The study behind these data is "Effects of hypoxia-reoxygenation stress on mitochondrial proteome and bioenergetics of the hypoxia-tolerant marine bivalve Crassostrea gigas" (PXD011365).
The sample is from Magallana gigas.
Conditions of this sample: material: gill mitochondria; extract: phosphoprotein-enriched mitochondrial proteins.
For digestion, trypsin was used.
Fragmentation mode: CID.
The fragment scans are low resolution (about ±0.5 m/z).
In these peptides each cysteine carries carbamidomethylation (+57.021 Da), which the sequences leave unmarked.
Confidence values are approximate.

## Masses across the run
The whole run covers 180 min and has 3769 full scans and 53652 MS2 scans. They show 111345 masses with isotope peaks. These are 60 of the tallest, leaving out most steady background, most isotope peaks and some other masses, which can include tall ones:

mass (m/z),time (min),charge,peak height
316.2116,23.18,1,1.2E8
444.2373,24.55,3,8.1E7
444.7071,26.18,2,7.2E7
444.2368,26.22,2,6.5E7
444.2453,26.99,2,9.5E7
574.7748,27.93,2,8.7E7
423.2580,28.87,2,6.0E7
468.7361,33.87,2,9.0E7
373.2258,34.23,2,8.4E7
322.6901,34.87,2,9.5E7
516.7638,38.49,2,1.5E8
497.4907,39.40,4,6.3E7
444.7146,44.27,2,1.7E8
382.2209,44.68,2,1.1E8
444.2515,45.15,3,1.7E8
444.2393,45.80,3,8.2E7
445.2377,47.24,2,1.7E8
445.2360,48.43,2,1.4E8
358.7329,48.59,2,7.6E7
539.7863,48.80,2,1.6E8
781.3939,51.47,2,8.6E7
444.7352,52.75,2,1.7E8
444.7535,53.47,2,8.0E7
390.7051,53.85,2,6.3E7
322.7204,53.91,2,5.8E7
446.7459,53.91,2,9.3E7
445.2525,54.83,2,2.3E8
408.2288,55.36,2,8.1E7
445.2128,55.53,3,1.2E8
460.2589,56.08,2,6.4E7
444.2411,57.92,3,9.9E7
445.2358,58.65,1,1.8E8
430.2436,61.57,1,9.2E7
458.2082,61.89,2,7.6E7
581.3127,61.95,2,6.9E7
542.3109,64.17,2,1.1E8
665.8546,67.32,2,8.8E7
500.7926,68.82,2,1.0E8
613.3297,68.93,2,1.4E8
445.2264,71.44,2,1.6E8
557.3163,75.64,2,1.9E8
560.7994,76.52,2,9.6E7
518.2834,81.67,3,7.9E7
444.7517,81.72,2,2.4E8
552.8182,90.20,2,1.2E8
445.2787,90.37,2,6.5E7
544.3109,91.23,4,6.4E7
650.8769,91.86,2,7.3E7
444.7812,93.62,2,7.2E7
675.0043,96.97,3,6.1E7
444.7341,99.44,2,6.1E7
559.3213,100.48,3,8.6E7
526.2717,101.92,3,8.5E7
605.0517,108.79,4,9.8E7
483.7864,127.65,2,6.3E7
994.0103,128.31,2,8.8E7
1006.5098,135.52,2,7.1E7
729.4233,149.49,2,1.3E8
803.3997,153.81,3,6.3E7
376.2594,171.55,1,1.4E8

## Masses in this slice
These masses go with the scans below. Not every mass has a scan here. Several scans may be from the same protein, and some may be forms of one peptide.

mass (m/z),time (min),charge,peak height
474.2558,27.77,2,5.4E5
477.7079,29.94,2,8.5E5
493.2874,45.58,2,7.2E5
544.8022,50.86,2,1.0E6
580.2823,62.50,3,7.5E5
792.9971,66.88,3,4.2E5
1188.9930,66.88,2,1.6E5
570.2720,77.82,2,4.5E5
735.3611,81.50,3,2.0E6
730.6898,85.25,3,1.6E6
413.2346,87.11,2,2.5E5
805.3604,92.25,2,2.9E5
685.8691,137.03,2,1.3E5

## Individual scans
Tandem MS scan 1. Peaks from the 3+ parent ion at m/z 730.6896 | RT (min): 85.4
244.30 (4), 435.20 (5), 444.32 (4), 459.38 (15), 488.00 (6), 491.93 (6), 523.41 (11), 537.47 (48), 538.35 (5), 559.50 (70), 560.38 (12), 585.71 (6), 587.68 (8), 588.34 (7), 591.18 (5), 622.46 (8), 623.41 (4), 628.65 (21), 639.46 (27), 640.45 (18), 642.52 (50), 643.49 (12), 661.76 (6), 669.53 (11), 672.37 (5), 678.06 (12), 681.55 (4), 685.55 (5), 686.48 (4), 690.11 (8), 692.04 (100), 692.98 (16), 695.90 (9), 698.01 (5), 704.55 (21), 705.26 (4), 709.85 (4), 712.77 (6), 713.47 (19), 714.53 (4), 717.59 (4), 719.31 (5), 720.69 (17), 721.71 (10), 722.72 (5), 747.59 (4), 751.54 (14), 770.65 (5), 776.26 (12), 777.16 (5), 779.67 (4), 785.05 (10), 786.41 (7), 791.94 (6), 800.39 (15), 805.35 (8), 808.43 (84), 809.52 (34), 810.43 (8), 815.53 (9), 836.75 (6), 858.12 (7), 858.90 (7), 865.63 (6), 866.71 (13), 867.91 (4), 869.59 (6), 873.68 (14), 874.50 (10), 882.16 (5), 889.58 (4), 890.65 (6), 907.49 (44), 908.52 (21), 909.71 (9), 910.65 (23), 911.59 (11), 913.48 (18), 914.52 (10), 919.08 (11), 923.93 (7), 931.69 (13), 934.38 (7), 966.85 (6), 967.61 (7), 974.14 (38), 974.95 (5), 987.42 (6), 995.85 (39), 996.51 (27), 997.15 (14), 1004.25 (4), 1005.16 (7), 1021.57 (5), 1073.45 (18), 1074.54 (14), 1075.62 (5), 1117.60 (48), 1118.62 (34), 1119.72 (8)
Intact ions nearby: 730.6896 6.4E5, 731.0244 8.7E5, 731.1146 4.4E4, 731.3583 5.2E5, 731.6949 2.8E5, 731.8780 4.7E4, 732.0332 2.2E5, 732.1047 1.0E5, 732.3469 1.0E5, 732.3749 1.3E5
Fragment assignments: 244.30 is y(2), 459.38 is y(4), 751.54 is y(6), 808.43 is y(7), 907.49 is y(8), 1117.60 is y(10), 559.50 is y(10)++, 639.46 is y(11)++, 695.90 is y(12)++, 931.69 is y(16)++, 995.85 is y(17)++, 444.32 is b(4), 800.39 is b(7), 913.48 is b(8), 1073.45 is b(9), 537.47 is b(9)++, 642.52 is b(11)++, 692.04 is b(12)++, 720.69 is b(13)++, 785.05 is b(14)++, 866.71 is b(15)++, 974.14 is b(17)++, 809.52 is y(7) isotope, 908.52 is y(8) isotope, 914.52 is b(8) isotope, 1074.54 is b(9) isotope, 1118.62 is y(10) isotope
Suggested sequence: AEKDPVCLCPIVGEYSQPK
Match confidence: 99%

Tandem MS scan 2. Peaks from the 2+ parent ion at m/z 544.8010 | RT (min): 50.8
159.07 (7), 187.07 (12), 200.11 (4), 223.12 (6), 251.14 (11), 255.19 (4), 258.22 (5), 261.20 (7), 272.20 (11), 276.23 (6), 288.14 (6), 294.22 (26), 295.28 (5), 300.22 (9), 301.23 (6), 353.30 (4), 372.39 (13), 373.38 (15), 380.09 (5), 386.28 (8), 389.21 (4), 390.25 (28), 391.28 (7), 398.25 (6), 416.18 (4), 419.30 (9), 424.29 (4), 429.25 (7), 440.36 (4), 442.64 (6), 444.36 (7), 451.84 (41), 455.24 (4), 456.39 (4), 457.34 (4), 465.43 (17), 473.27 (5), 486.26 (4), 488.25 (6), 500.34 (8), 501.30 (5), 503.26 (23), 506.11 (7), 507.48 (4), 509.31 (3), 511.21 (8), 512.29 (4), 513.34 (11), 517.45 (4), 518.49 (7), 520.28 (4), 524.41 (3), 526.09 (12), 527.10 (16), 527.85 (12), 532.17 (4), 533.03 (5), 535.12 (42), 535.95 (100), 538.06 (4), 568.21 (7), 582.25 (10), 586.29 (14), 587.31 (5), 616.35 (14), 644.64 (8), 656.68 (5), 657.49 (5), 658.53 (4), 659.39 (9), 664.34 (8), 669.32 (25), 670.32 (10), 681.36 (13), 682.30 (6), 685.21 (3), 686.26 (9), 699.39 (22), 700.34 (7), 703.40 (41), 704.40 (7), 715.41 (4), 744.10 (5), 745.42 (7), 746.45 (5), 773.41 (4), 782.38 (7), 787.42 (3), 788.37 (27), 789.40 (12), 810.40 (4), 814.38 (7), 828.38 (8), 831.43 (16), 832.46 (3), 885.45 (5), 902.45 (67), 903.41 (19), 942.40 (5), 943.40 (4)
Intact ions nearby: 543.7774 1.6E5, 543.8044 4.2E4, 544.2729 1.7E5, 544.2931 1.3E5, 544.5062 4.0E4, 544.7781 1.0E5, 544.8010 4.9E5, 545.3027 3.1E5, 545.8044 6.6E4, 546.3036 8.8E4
Fragment assignments: 261.20 is y(2), 390.25 is y(3), 503.26 is y(4), 616.35 is y(5), 703.40 is y(6), 831.43 is y(7), 902.45 is y(8), 451.84 is y(8)++, 187.07 is b(2), 258.22 is b(3), 386.28 is b(4), 473.27 is b(5), 586.29 is b(6), 699.39 is b(7), 828.38 is b(8), 942.40 is b(9), 486.26 is y(4)-NH3, 814.38 is y(7)-NH3, 885.45 is y(8)-NH3, 455.24 is b(5)-H2O, 568.21 is b(6)-H2O, 681.36 is b(7)-H2O, 810.40 is b(8)-H2O, 159.07 is a(2), 535.95 is precursor-H2O++, 391.28 is y(3) isotope, 587.31 is b(6) isotope, 700.34 is b(7) isotope, 704.40 is y(6) isotope, 832.46 is y(7) isotope, 903.41 is y(8) isotope, 943.40 is b(9) isotope
Suggested sequence: SVAQSLIENK
Match confidence: 99%

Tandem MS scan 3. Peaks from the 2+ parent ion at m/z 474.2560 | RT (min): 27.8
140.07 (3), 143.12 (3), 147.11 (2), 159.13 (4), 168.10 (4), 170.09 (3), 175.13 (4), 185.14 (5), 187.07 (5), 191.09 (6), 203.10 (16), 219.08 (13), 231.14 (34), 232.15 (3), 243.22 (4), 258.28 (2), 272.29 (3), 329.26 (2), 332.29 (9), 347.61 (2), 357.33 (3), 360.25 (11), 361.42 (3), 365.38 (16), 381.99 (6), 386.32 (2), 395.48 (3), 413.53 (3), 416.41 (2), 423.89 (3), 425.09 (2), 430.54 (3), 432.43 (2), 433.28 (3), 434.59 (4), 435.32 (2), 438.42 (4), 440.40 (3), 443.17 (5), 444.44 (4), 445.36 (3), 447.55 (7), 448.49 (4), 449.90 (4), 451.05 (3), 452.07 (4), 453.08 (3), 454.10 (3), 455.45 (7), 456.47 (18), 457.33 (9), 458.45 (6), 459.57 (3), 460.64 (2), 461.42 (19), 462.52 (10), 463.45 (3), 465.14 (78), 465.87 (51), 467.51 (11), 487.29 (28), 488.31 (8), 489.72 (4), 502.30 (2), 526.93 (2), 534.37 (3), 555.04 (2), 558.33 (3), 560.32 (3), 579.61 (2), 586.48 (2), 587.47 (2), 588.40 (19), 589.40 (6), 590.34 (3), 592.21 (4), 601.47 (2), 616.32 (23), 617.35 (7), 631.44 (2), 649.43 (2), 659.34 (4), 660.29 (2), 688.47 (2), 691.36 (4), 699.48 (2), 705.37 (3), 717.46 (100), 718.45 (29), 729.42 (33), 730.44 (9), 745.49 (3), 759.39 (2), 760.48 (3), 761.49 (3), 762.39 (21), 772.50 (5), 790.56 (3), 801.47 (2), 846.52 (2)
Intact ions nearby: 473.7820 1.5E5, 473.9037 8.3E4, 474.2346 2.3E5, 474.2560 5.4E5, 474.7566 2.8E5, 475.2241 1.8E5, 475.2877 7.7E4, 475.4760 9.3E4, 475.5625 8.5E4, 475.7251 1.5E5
Fragment assignments: 147.11 is y(1), 588.40 is y(5), 717.46 is y(6), 846.52 is y(7), 231.14 is b(2), 360.25 is b(3), 688.47 is b(6), 801.47 is b(7), 699.48 is y(6)-H2O, 203.10 is a(2), 332.29 is a(3), 465.14 is precursor-H2O++, 589.40 is y(5) isotope, 718.45 is y(6) isotope
Suggested sequence: TEEINTIK
Match confidence: 95%

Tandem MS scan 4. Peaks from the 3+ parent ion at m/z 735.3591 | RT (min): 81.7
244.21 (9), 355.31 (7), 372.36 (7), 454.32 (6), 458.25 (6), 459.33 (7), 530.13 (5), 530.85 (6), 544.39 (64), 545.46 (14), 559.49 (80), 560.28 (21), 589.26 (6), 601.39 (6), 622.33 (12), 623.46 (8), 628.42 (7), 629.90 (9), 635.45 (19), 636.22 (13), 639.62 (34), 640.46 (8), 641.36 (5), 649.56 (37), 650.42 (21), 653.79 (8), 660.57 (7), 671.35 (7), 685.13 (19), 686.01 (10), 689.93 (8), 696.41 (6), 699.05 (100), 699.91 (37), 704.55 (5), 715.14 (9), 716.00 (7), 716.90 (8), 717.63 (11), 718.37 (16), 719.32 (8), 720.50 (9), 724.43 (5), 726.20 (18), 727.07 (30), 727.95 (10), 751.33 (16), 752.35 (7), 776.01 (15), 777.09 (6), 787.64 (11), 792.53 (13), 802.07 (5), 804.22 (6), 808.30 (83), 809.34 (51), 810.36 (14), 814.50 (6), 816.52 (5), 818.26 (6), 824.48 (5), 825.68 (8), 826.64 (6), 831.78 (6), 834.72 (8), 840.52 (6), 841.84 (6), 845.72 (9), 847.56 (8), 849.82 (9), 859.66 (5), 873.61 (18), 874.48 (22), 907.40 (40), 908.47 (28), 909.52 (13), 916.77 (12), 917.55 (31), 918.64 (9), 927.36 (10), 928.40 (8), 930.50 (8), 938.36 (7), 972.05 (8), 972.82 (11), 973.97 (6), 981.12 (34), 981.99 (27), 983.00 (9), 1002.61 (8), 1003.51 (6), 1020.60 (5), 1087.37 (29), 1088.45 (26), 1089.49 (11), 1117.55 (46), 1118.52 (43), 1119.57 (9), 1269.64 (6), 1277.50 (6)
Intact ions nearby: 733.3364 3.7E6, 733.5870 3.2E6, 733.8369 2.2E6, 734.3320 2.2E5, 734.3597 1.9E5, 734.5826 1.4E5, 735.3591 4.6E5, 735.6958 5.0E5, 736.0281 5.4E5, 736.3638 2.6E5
Fragment assignments: no assignments
Suggested sequence: none found

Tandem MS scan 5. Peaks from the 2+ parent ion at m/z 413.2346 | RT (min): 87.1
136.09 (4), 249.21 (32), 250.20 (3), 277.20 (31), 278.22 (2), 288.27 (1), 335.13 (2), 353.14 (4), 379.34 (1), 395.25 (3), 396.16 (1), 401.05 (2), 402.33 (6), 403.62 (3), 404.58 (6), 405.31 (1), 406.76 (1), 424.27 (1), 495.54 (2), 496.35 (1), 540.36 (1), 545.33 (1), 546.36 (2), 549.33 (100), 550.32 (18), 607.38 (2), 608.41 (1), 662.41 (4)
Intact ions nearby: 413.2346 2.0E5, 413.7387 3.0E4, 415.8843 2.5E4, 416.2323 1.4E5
Fragment assignments: 402.33 is y(4), 549.33 is y(5), 277.20 is b(2), 249.21 is a(2), 136.09 is Y immonium, 550.32 is y(5) isotope
Suggested sequence: LYFVGAR
Match confidence: 75%

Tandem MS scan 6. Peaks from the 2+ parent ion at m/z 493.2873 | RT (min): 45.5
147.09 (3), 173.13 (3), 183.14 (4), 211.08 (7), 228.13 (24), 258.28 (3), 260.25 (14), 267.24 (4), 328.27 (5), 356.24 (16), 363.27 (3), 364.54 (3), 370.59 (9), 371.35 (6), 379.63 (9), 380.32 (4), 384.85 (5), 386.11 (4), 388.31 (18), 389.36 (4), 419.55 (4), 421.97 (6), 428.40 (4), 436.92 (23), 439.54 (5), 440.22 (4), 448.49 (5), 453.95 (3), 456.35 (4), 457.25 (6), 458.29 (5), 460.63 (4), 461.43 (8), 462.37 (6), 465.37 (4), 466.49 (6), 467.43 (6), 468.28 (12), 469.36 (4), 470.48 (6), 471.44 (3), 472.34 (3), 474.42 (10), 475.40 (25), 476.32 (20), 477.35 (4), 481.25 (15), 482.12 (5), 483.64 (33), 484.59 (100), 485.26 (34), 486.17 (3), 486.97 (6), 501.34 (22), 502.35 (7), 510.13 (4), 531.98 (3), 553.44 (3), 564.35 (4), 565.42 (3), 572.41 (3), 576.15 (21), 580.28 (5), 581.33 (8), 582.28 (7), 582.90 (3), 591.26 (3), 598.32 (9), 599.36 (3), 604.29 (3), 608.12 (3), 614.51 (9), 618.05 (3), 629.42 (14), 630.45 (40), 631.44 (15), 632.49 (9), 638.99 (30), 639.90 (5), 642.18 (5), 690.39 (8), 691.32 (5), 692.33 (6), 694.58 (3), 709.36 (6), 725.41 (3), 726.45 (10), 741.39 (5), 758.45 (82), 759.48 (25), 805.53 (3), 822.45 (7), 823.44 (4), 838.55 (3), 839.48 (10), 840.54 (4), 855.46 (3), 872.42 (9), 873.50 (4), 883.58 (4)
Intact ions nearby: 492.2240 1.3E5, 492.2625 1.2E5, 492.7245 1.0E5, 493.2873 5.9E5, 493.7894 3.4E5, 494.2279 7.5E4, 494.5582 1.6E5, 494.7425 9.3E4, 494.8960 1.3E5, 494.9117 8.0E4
Fragment assignments: 147.09 is y(1), 260.25 is y(2), 388.31 is y(3), 501.34 is y(4), 630.45 is y(5), 758.45 is y(6), 872.42 is y(7), 436.92 is y(7)++, 228.13 is b(2), 356.24 is b(3), 485.26 is b(4), 598.32 is b(5), 726.45 is b(6), 839.48 is b(7), 855.46 is y(7)-NH3, 211.08 is b(2)-NH3, 468.28 is b(4)-NH3, 581.33 is b(5)-NH3, 709.36 is b(6)-NH3, 822.45 is b(7)-NH3, 328.27 is a(3), 484.59 is precursor-H2O++, 389.36 is y(3) isotope, 469.36 is b(4)-NH3 isotope, 486.17 is b(4) isotope, 502.35 is y(4) isotope, 599.36 is b(5) isotope, 631.44 is y(5) isotope, 759.48 is y(6) isotope, 823.44 is b(7)-NH3 isotope, 840.54 is b(7) isotope, 873.50 is y(7) isotope
Suggested sequence: LNQELQLK
Match confidence: 99%

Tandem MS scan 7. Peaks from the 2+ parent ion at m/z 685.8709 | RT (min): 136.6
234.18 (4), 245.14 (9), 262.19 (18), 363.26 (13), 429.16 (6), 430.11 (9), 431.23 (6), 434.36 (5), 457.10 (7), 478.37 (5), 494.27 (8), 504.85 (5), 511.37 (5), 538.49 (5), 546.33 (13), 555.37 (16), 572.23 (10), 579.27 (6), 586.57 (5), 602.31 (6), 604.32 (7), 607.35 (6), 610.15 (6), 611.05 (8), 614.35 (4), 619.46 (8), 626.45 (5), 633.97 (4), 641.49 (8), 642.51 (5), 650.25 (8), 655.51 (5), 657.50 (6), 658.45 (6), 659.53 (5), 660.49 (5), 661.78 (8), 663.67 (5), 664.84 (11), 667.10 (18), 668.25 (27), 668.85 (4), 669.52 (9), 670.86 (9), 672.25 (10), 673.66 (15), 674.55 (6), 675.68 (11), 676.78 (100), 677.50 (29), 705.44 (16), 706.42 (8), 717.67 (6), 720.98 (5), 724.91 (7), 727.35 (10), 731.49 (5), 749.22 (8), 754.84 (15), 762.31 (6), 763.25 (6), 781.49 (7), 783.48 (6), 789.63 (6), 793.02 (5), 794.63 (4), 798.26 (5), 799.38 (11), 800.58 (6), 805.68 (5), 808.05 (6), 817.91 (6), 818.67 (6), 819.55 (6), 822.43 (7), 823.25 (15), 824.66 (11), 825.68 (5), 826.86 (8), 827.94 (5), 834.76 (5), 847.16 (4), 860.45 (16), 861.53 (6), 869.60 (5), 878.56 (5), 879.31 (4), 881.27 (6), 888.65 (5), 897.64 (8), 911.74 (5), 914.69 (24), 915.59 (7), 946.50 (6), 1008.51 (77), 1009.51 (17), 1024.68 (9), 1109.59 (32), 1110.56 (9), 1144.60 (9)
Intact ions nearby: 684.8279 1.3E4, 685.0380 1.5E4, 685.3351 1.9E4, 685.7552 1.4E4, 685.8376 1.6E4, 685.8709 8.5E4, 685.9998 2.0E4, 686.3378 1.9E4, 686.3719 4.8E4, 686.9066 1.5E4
Fragment assignments: 457.10 is y(3), 572.23 is y(4), 1008.51 is y(8), 1109.59 is y(9), 262.19 is b(2), 363.26 is b(3), 799.38 is b(7), 914.69 is b(8), 245.14 is b(2)-NH3, 234.18 is a(2), 555.37 is y(9)++ or b(5)-H2O, 668.25 is b(6)-H2O or y(5)-NH3, 676.78 is precursor-H2O++, 915.59 is b(8) isotope, 1009.51 is y(8) isotope, 1110.56 is y(9) isotope
Suggested sequence: NFTPLLIDFYK
Match confidence: 99%

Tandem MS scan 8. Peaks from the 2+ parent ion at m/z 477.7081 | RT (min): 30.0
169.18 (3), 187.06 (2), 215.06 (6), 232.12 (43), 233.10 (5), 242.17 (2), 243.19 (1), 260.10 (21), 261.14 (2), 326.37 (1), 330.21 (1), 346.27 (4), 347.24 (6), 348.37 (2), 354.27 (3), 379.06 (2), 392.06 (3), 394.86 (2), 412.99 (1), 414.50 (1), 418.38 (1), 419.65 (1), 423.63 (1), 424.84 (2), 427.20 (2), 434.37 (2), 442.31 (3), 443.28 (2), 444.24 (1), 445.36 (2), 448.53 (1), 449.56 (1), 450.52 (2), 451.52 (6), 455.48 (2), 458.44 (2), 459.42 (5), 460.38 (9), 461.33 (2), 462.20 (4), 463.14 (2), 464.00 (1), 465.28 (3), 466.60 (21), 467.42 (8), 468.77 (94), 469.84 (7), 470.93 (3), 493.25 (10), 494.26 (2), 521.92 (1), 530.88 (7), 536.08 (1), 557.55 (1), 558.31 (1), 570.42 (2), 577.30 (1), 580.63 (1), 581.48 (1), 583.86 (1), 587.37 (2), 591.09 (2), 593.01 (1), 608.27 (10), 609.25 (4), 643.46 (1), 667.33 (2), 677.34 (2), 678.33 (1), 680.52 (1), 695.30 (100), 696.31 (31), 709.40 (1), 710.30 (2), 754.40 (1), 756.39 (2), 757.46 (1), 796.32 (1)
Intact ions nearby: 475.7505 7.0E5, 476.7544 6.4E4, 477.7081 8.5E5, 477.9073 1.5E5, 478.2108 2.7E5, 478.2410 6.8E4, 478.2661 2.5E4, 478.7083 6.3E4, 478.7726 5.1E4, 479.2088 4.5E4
Fragment assignments: 346.27 is y(3), 493.25 is y(4), 608.27 is y(5), 695.30 is y(6), 260.10 is b(2), 347.24 is b(3), 462.20 is b(4), 609.25 is b(5), 215.06 is y(2)-NH3, 232.12 is y(2) or a(2), 468.77 is precursor-H2O++, 463.14 is b(4) isotope, 494.26 is y(4) isotope, 696.31 is y(6) isotope
Suggested sequence: CVSDFNGR
Match confidence: 95%

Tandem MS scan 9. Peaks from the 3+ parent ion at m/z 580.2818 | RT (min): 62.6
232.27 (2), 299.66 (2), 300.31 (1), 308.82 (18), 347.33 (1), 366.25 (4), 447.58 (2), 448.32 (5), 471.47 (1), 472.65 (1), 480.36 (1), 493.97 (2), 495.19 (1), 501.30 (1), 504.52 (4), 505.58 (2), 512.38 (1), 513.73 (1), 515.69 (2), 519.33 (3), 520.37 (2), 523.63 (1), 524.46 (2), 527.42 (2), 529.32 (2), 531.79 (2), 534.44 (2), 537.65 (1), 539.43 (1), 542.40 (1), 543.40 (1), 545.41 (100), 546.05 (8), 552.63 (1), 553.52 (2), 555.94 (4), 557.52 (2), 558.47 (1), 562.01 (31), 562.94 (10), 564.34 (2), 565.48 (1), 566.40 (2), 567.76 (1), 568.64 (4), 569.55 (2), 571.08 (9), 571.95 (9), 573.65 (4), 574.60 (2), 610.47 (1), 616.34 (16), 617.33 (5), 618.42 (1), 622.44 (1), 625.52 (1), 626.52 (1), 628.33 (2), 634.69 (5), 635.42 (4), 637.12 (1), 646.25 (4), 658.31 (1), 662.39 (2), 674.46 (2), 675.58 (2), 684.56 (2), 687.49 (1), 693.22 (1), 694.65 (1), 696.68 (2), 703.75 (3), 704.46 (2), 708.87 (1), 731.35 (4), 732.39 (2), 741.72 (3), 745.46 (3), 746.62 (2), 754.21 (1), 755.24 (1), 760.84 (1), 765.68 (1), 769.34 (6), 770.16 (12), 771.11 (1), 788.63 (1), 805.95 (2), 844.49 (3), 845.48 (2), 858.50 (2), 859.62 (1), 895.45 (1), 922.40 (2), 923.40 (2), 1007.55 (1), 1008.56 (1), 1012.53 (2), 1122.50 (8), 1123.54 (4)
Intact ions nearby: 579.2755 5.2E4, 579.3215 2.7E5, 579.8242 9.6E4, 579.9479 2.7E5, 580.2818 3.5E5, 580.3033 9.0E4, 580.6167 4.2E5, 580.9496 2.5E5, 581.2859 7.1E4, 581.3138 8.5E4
Fragment assignments: 448.32 is y(4), 519.33 is y(5), 616.34 is y(6), 308.82 is y(6)++, 731.35 is y(7), 366.25 is y(7)++, 555.94 is y(10)++, 769.34 is y(14)++, 628.33 is b(6), 844.49 is b(8), 504.52 is b(9)++, 1122.50 is b(10), 562.01 is b(10)++, 545.41 is y(15)-H2O+++ or y(15)-NH3+++, 617.33 is y(6) isotope, 732.39 is y(7) isotope, 845.48 is b(8) isotope, 1123.54 is b(10) isotope
Suggested sequence: SIGKLESEYDPATDGR selected as M+1
Match confidence: 99%

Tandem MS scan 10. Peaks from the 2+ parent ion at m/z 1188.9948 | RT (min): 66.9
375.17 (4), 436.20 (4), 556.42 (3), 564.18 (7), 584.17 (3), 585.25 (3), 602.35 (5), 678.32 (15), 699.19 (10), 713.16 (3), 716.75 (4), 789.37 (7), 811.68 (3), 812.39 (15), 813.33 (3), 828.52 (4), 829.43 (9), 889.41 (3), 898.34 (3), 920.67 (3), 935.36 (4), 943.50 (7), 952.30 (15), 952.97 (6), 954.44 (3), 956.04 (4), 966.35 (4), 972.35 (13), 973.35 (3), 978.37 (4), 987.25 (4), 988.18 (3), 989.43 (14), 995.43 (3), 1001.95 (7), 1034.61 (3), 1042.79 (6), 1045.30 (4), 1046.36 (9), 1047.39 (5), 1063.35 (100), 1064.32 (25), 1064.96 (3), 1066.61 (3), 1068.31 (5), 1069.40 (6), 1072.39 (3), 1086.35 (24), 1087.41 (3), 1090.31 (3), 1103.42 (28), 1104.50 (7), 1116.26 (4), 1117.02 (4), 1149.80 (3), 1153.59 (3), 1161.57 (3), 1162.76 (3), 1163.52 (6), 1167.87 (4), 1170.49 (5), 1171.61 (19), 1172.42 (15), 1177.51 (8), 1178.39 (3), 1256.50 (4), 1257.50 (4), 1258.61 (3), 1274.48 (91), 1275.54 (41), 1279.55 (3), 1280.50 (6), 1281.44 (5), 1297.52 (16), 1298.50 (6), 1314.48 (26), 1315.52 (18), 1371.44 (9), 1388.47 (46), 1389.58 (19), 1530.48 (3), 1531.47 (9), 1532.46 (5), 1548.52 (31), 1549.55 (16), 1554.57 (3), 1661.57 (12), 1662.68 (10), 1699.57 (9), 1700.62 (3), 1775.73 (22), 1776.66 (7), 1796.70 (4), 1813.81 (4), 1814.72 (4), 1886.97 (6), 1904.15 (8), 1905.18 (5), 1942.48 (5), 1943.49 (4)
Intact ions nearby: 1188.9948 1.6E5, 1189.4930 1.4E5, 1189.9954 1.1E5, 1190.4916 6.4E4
Fragment assignments: 436.20 is y(3), 564.18 is y(5), 678.32 is y(6), 966.35 is y(8), 1063.35 is y(9), 1177.51 is y(10), 1274.48 is y(11), 1388.47 is y(12), 1548.52 is y(13), 1661.57 is y(14), 1775.73 is y(15), 952.30 is y(16)++, 1001.95 is y(17)++, 375.17 is b(3), 602.35 is b(5), 829.43 is b(7), 989.43 is b(8), 1103.42 is b(9), 1314.48 is b(11), 1699.57 is b(14), 1813.81 is b(15), 1045.30 is y(9)-H2O, 1046.36 is y(9)-NH3, 1256.50 is y(11)-H2O, 1257.50 is y(11)-NH3, 1371.44 is y(12)-NH3, 1530.48 is y(13)-H2O, 1531.47 is y(13)-NH3, 584.17 is b(5)-H2O, 699.19 is b(6)-NH3, 812.39 is b(7)-NH3, 972.35 is b(8)-NH3, 1086.35 is b(9)-NH3, 1297.52 is b(11)-NH3, 1554.57 is b(13)-NH3, 1796.70 is b(15)-NH3, 813.33 is b(7)-NH3 isotope, 973.35 is b(8)-NH3 isotope, 1047.39 is y(9)-NH3 isotope, 1064.32 is y(9) isotope, 1087.41 is b(9)-NH3 isotope, 1104.50 is b(9) isotope, 1178.39 is y(10) isotope, 1258.61 is y(11)-NH3 isotope, 1275.54 is y(11) isotope, 1298.50 is b(11)-NH3 isotope, 1315.52 is b(11) isotope, 1389.58 is y(12) isotope, 1532.46 is y(13)-NH3 isotope, 1549.55 is y(13) isotope, 1662.68 is y(14) isotope, 1700.62 is b(14) isotope, 1776.66 is y(15) isotope, 1814.72 is b(15) isotope
Suggested sequence: CDVVQNLCNPNPCQNGAECK
Match confidence: 99%

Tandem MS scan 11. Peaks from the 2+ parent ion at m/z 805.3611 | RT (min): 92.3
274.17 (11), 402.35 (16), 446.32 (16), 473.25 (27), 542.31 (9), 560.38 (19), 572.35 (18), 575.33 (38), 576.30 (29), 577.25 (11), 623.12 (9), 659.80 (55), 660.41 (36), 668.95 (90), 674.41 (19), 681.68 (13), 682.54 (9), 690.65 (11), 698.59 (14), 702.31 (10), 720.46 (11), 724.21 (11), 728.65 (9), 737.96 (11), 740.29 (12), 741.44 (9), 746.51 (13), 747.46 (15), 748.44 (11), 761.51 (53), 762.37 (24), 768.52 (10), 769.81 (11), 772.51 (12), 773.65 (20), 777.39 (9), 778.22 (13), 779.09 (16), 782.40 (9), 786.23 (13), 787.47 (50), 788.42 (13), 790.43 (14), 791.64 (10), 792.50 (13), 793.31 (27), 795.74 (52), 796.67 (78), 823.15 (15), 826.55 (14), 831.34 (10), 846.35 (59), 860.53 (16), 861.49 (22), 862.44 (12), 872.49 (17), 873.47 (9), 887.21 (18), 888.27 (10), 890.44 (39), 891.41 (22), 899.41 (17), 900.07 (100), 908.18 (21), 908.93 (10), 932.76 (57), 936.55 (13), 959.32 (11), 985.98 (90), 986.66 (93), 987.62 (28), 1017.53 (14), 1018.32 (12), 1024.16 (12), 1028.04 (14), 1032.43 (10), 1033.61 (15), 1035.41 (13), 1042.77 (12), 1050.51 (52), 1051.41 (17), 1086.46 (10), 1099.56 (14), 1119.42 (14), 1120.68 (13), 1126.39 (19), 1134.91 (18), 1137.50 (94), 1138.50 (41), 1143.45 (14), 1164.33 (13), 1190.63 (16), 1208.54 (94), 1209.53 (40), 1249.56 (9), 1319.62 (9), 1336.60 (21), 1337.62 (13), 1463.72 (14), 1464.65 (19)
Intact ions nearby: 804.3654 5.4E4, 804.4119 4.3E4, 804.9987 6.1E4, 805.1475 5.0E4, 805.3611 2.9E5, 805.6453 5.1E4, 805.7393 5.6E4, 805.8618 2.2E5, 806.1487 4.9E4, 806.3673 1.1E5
Fragment assignments: 446.32 is y(4), 575.33 is y(5), 674.41 is y(6), 761.51 is y(7), 890.44 is y(8), 1050.51 is y(9), 1137.50 is y(10), 1208.54 is y(11), 1336.60 is y(12), 668.95 is y(12)++, 274.17 is b(2), 402.35 is b(3), 473.25 is b(4), 1035.41 is b(9), 1463.72 is b(13), 872.49 is y(8)-H2O, 1319.62 is y(12)-NH3, 542.31 is b(5)-H2O, 702.31 is b(6)-H2O, 831.34 is b(7)-H2O, 560.38 is b(5) or y(10)-H2O++, 796.67 is precursor-H2O++, 762.37 is y(7) isotope, 891.41 is y(8) isotope, 1051.41 is y(9) isotope, 1138.50 is y(10) isotope, 1209.53 is y(11) isotope, 1337.62 is y(12) isotope
Suggested sequence: SWQASCESVEDALK
Match confidence: 99%

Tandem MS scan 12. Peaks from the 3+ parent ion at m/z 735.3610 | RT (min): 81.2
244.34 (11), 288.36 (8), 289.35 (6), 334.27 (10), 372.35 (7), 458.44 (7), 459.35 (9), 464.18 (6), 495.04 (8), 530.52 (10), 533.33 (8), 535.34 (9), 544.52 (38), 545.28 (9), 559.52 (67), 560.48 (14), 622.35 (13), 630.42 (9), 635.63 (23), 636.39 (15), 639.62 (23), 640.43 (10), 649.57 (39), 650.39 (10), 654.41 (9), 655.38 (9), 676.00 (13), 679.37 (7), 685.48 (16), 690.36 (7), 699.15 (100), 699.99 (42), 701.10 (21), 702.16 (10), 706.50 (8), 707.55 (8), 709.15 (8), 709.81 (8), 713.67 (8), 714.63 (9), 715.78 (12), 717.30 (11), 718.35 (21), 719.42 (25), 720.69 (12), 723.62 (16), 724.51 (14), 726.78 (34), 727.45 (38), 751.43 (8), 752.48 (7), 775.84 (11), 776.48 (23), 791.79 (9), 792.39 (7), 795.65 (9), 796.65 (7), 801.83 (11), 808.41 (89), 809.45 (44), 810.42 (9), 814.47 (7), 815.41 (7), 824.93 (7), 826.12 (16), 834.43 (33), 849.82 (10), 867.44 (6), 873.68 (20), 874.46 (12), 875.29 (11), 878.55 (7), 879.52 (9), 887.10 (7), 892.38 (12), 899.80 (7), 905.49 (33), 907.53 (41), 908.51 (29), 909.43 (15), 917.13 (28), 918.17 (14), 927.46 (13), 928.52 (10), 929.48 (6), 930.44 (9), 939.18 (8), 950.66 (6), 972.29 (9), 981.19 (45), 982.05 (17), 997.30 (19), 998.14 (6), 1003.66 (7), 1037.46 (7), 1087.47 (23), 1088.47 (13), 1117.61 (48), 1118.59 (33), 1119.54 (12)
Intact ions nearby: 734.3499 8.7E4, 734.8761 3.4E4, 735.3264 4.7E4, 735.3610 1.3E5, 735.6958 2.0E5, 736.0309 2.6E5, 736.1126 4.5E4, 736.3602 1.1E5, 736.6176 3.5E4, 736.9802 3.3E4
Fragment assignments: 244.34 is y(2), 372.35 is y(3), 459.35 is y(4), 622.35 is y(5), 751.43 is y(6), 808.41 is y(7), 907.53 is y(8), 1117.61 is y(10), 559.52 is y(10)++, 639.62 is y(11)++, 775.84 is y(13)++, 458.44 is b(4), 654.41 is b(6), 814.47 is b(7), 927.46 is b(8), 1087.47 is b(9), 544.52 is b(9)++, 649.57 is b(11)++, 699.15 is b(12)++, 727.45 is b(13)++, 873.68 is b(15)++, 917.13 is b(16)++, 981.19 is b(17)++, 809.45 is y(7) isotope, 908.51 is y(8) isotope, 1088.47 is b(9) isotope, 1118.59 is y(10) isotope
Suggested sequence: AEKD[Methyl]PVCLCPIVGEYSQPK
Match confidence: 45%
Other candidates: AE[Methyl]KDPVCLCPIVGEYSQPK [35%]; AEK[Methyl]DPVCLCPIVGEYSQPK [10%]
Same sequence; the site is what is uncertain.

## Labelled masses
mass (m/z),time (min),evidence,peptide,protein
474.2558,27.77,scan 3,TEEINTIK,Phosphatidylinositol 3-kinase regulatory subunit alpha (K1QRS6)
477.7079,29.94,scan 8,CVSDFNGR,Neurogenic locus notch-like protein 1 (K1QMW2)
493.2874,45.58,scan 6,LNQELQLK,Phosphatidylinositol 3-kinase regulatory subunit alpha (K1QRS6)
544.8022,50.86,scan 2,SVAQSLIENK,ADP-ribosylhydrolase ARH3 (A0A8W8ISW5)
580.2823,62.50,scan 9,SIGKLESEYDPATDGR selected as M+1,ADP-ribosylhydrolase ARH3 (A0A8W8ISW5)
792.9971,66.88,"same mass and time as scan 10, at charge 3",CDVVQNLCNPNPCQNGAECK,Neurogenic locus notch-like protein 1 (K1QMW2)
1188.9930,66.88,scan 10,CDVVQNLCNPNPCQNGAECK,Neurogenic locus notch-like protein 1 (K1QMW2)
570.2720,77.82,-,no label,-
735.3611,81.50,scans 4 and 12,AEKD[Methyl]PVCLCPIVGEYSQPK (site uncertain),Neurogenic locus notch-like protein 1 (K1QMW2)
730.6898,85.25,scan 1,AEKDPVCLCPIVGEYSQPK,Neurogenic locus notch-like protein 1 (K1QMW2)
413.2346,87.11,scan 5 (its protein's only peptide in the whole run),LYFVGAR (uncertain),"Y+L amino acid transporter 2 (K1QBL8), if the peptide is right (rests on one peptide)"
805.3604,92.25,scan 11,SWQASCESVEDALK,ADP-ribosylhydrolase ARH3 (A0A8W8ISW5)
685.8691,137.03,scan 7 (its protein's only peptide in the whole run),NFTPLLIDFYK,Nucleoredoxin (A0A8W8KLV1) (rests on one peptide)

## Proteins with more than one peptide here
- Scans 1, 8, 10 and 12: 3 peptides of Neurogenic locus notch-like protein 1 (CGI_10020352, K1QMW2, Magallana gigas). These scans cover residues 6-44 and 95-102 of its 354 residues.
- Scans 2, 9 and 11: 3 peptides of ADP-ribosylhydrolase ARH3 (A0A8W8ISW5, Magallana gigas). These scans cover residues 43-58, 79-88 and 349-362 of its 375 residues.
- Scans 3 and 6: 2 peptides of Phosphatidylinositol 3-kinase regulatory subunit alpha (CGI_10026383, K1QRS6, Magallana gigas). These scans cover residues 329-336 and 647-654 of its 900 residues.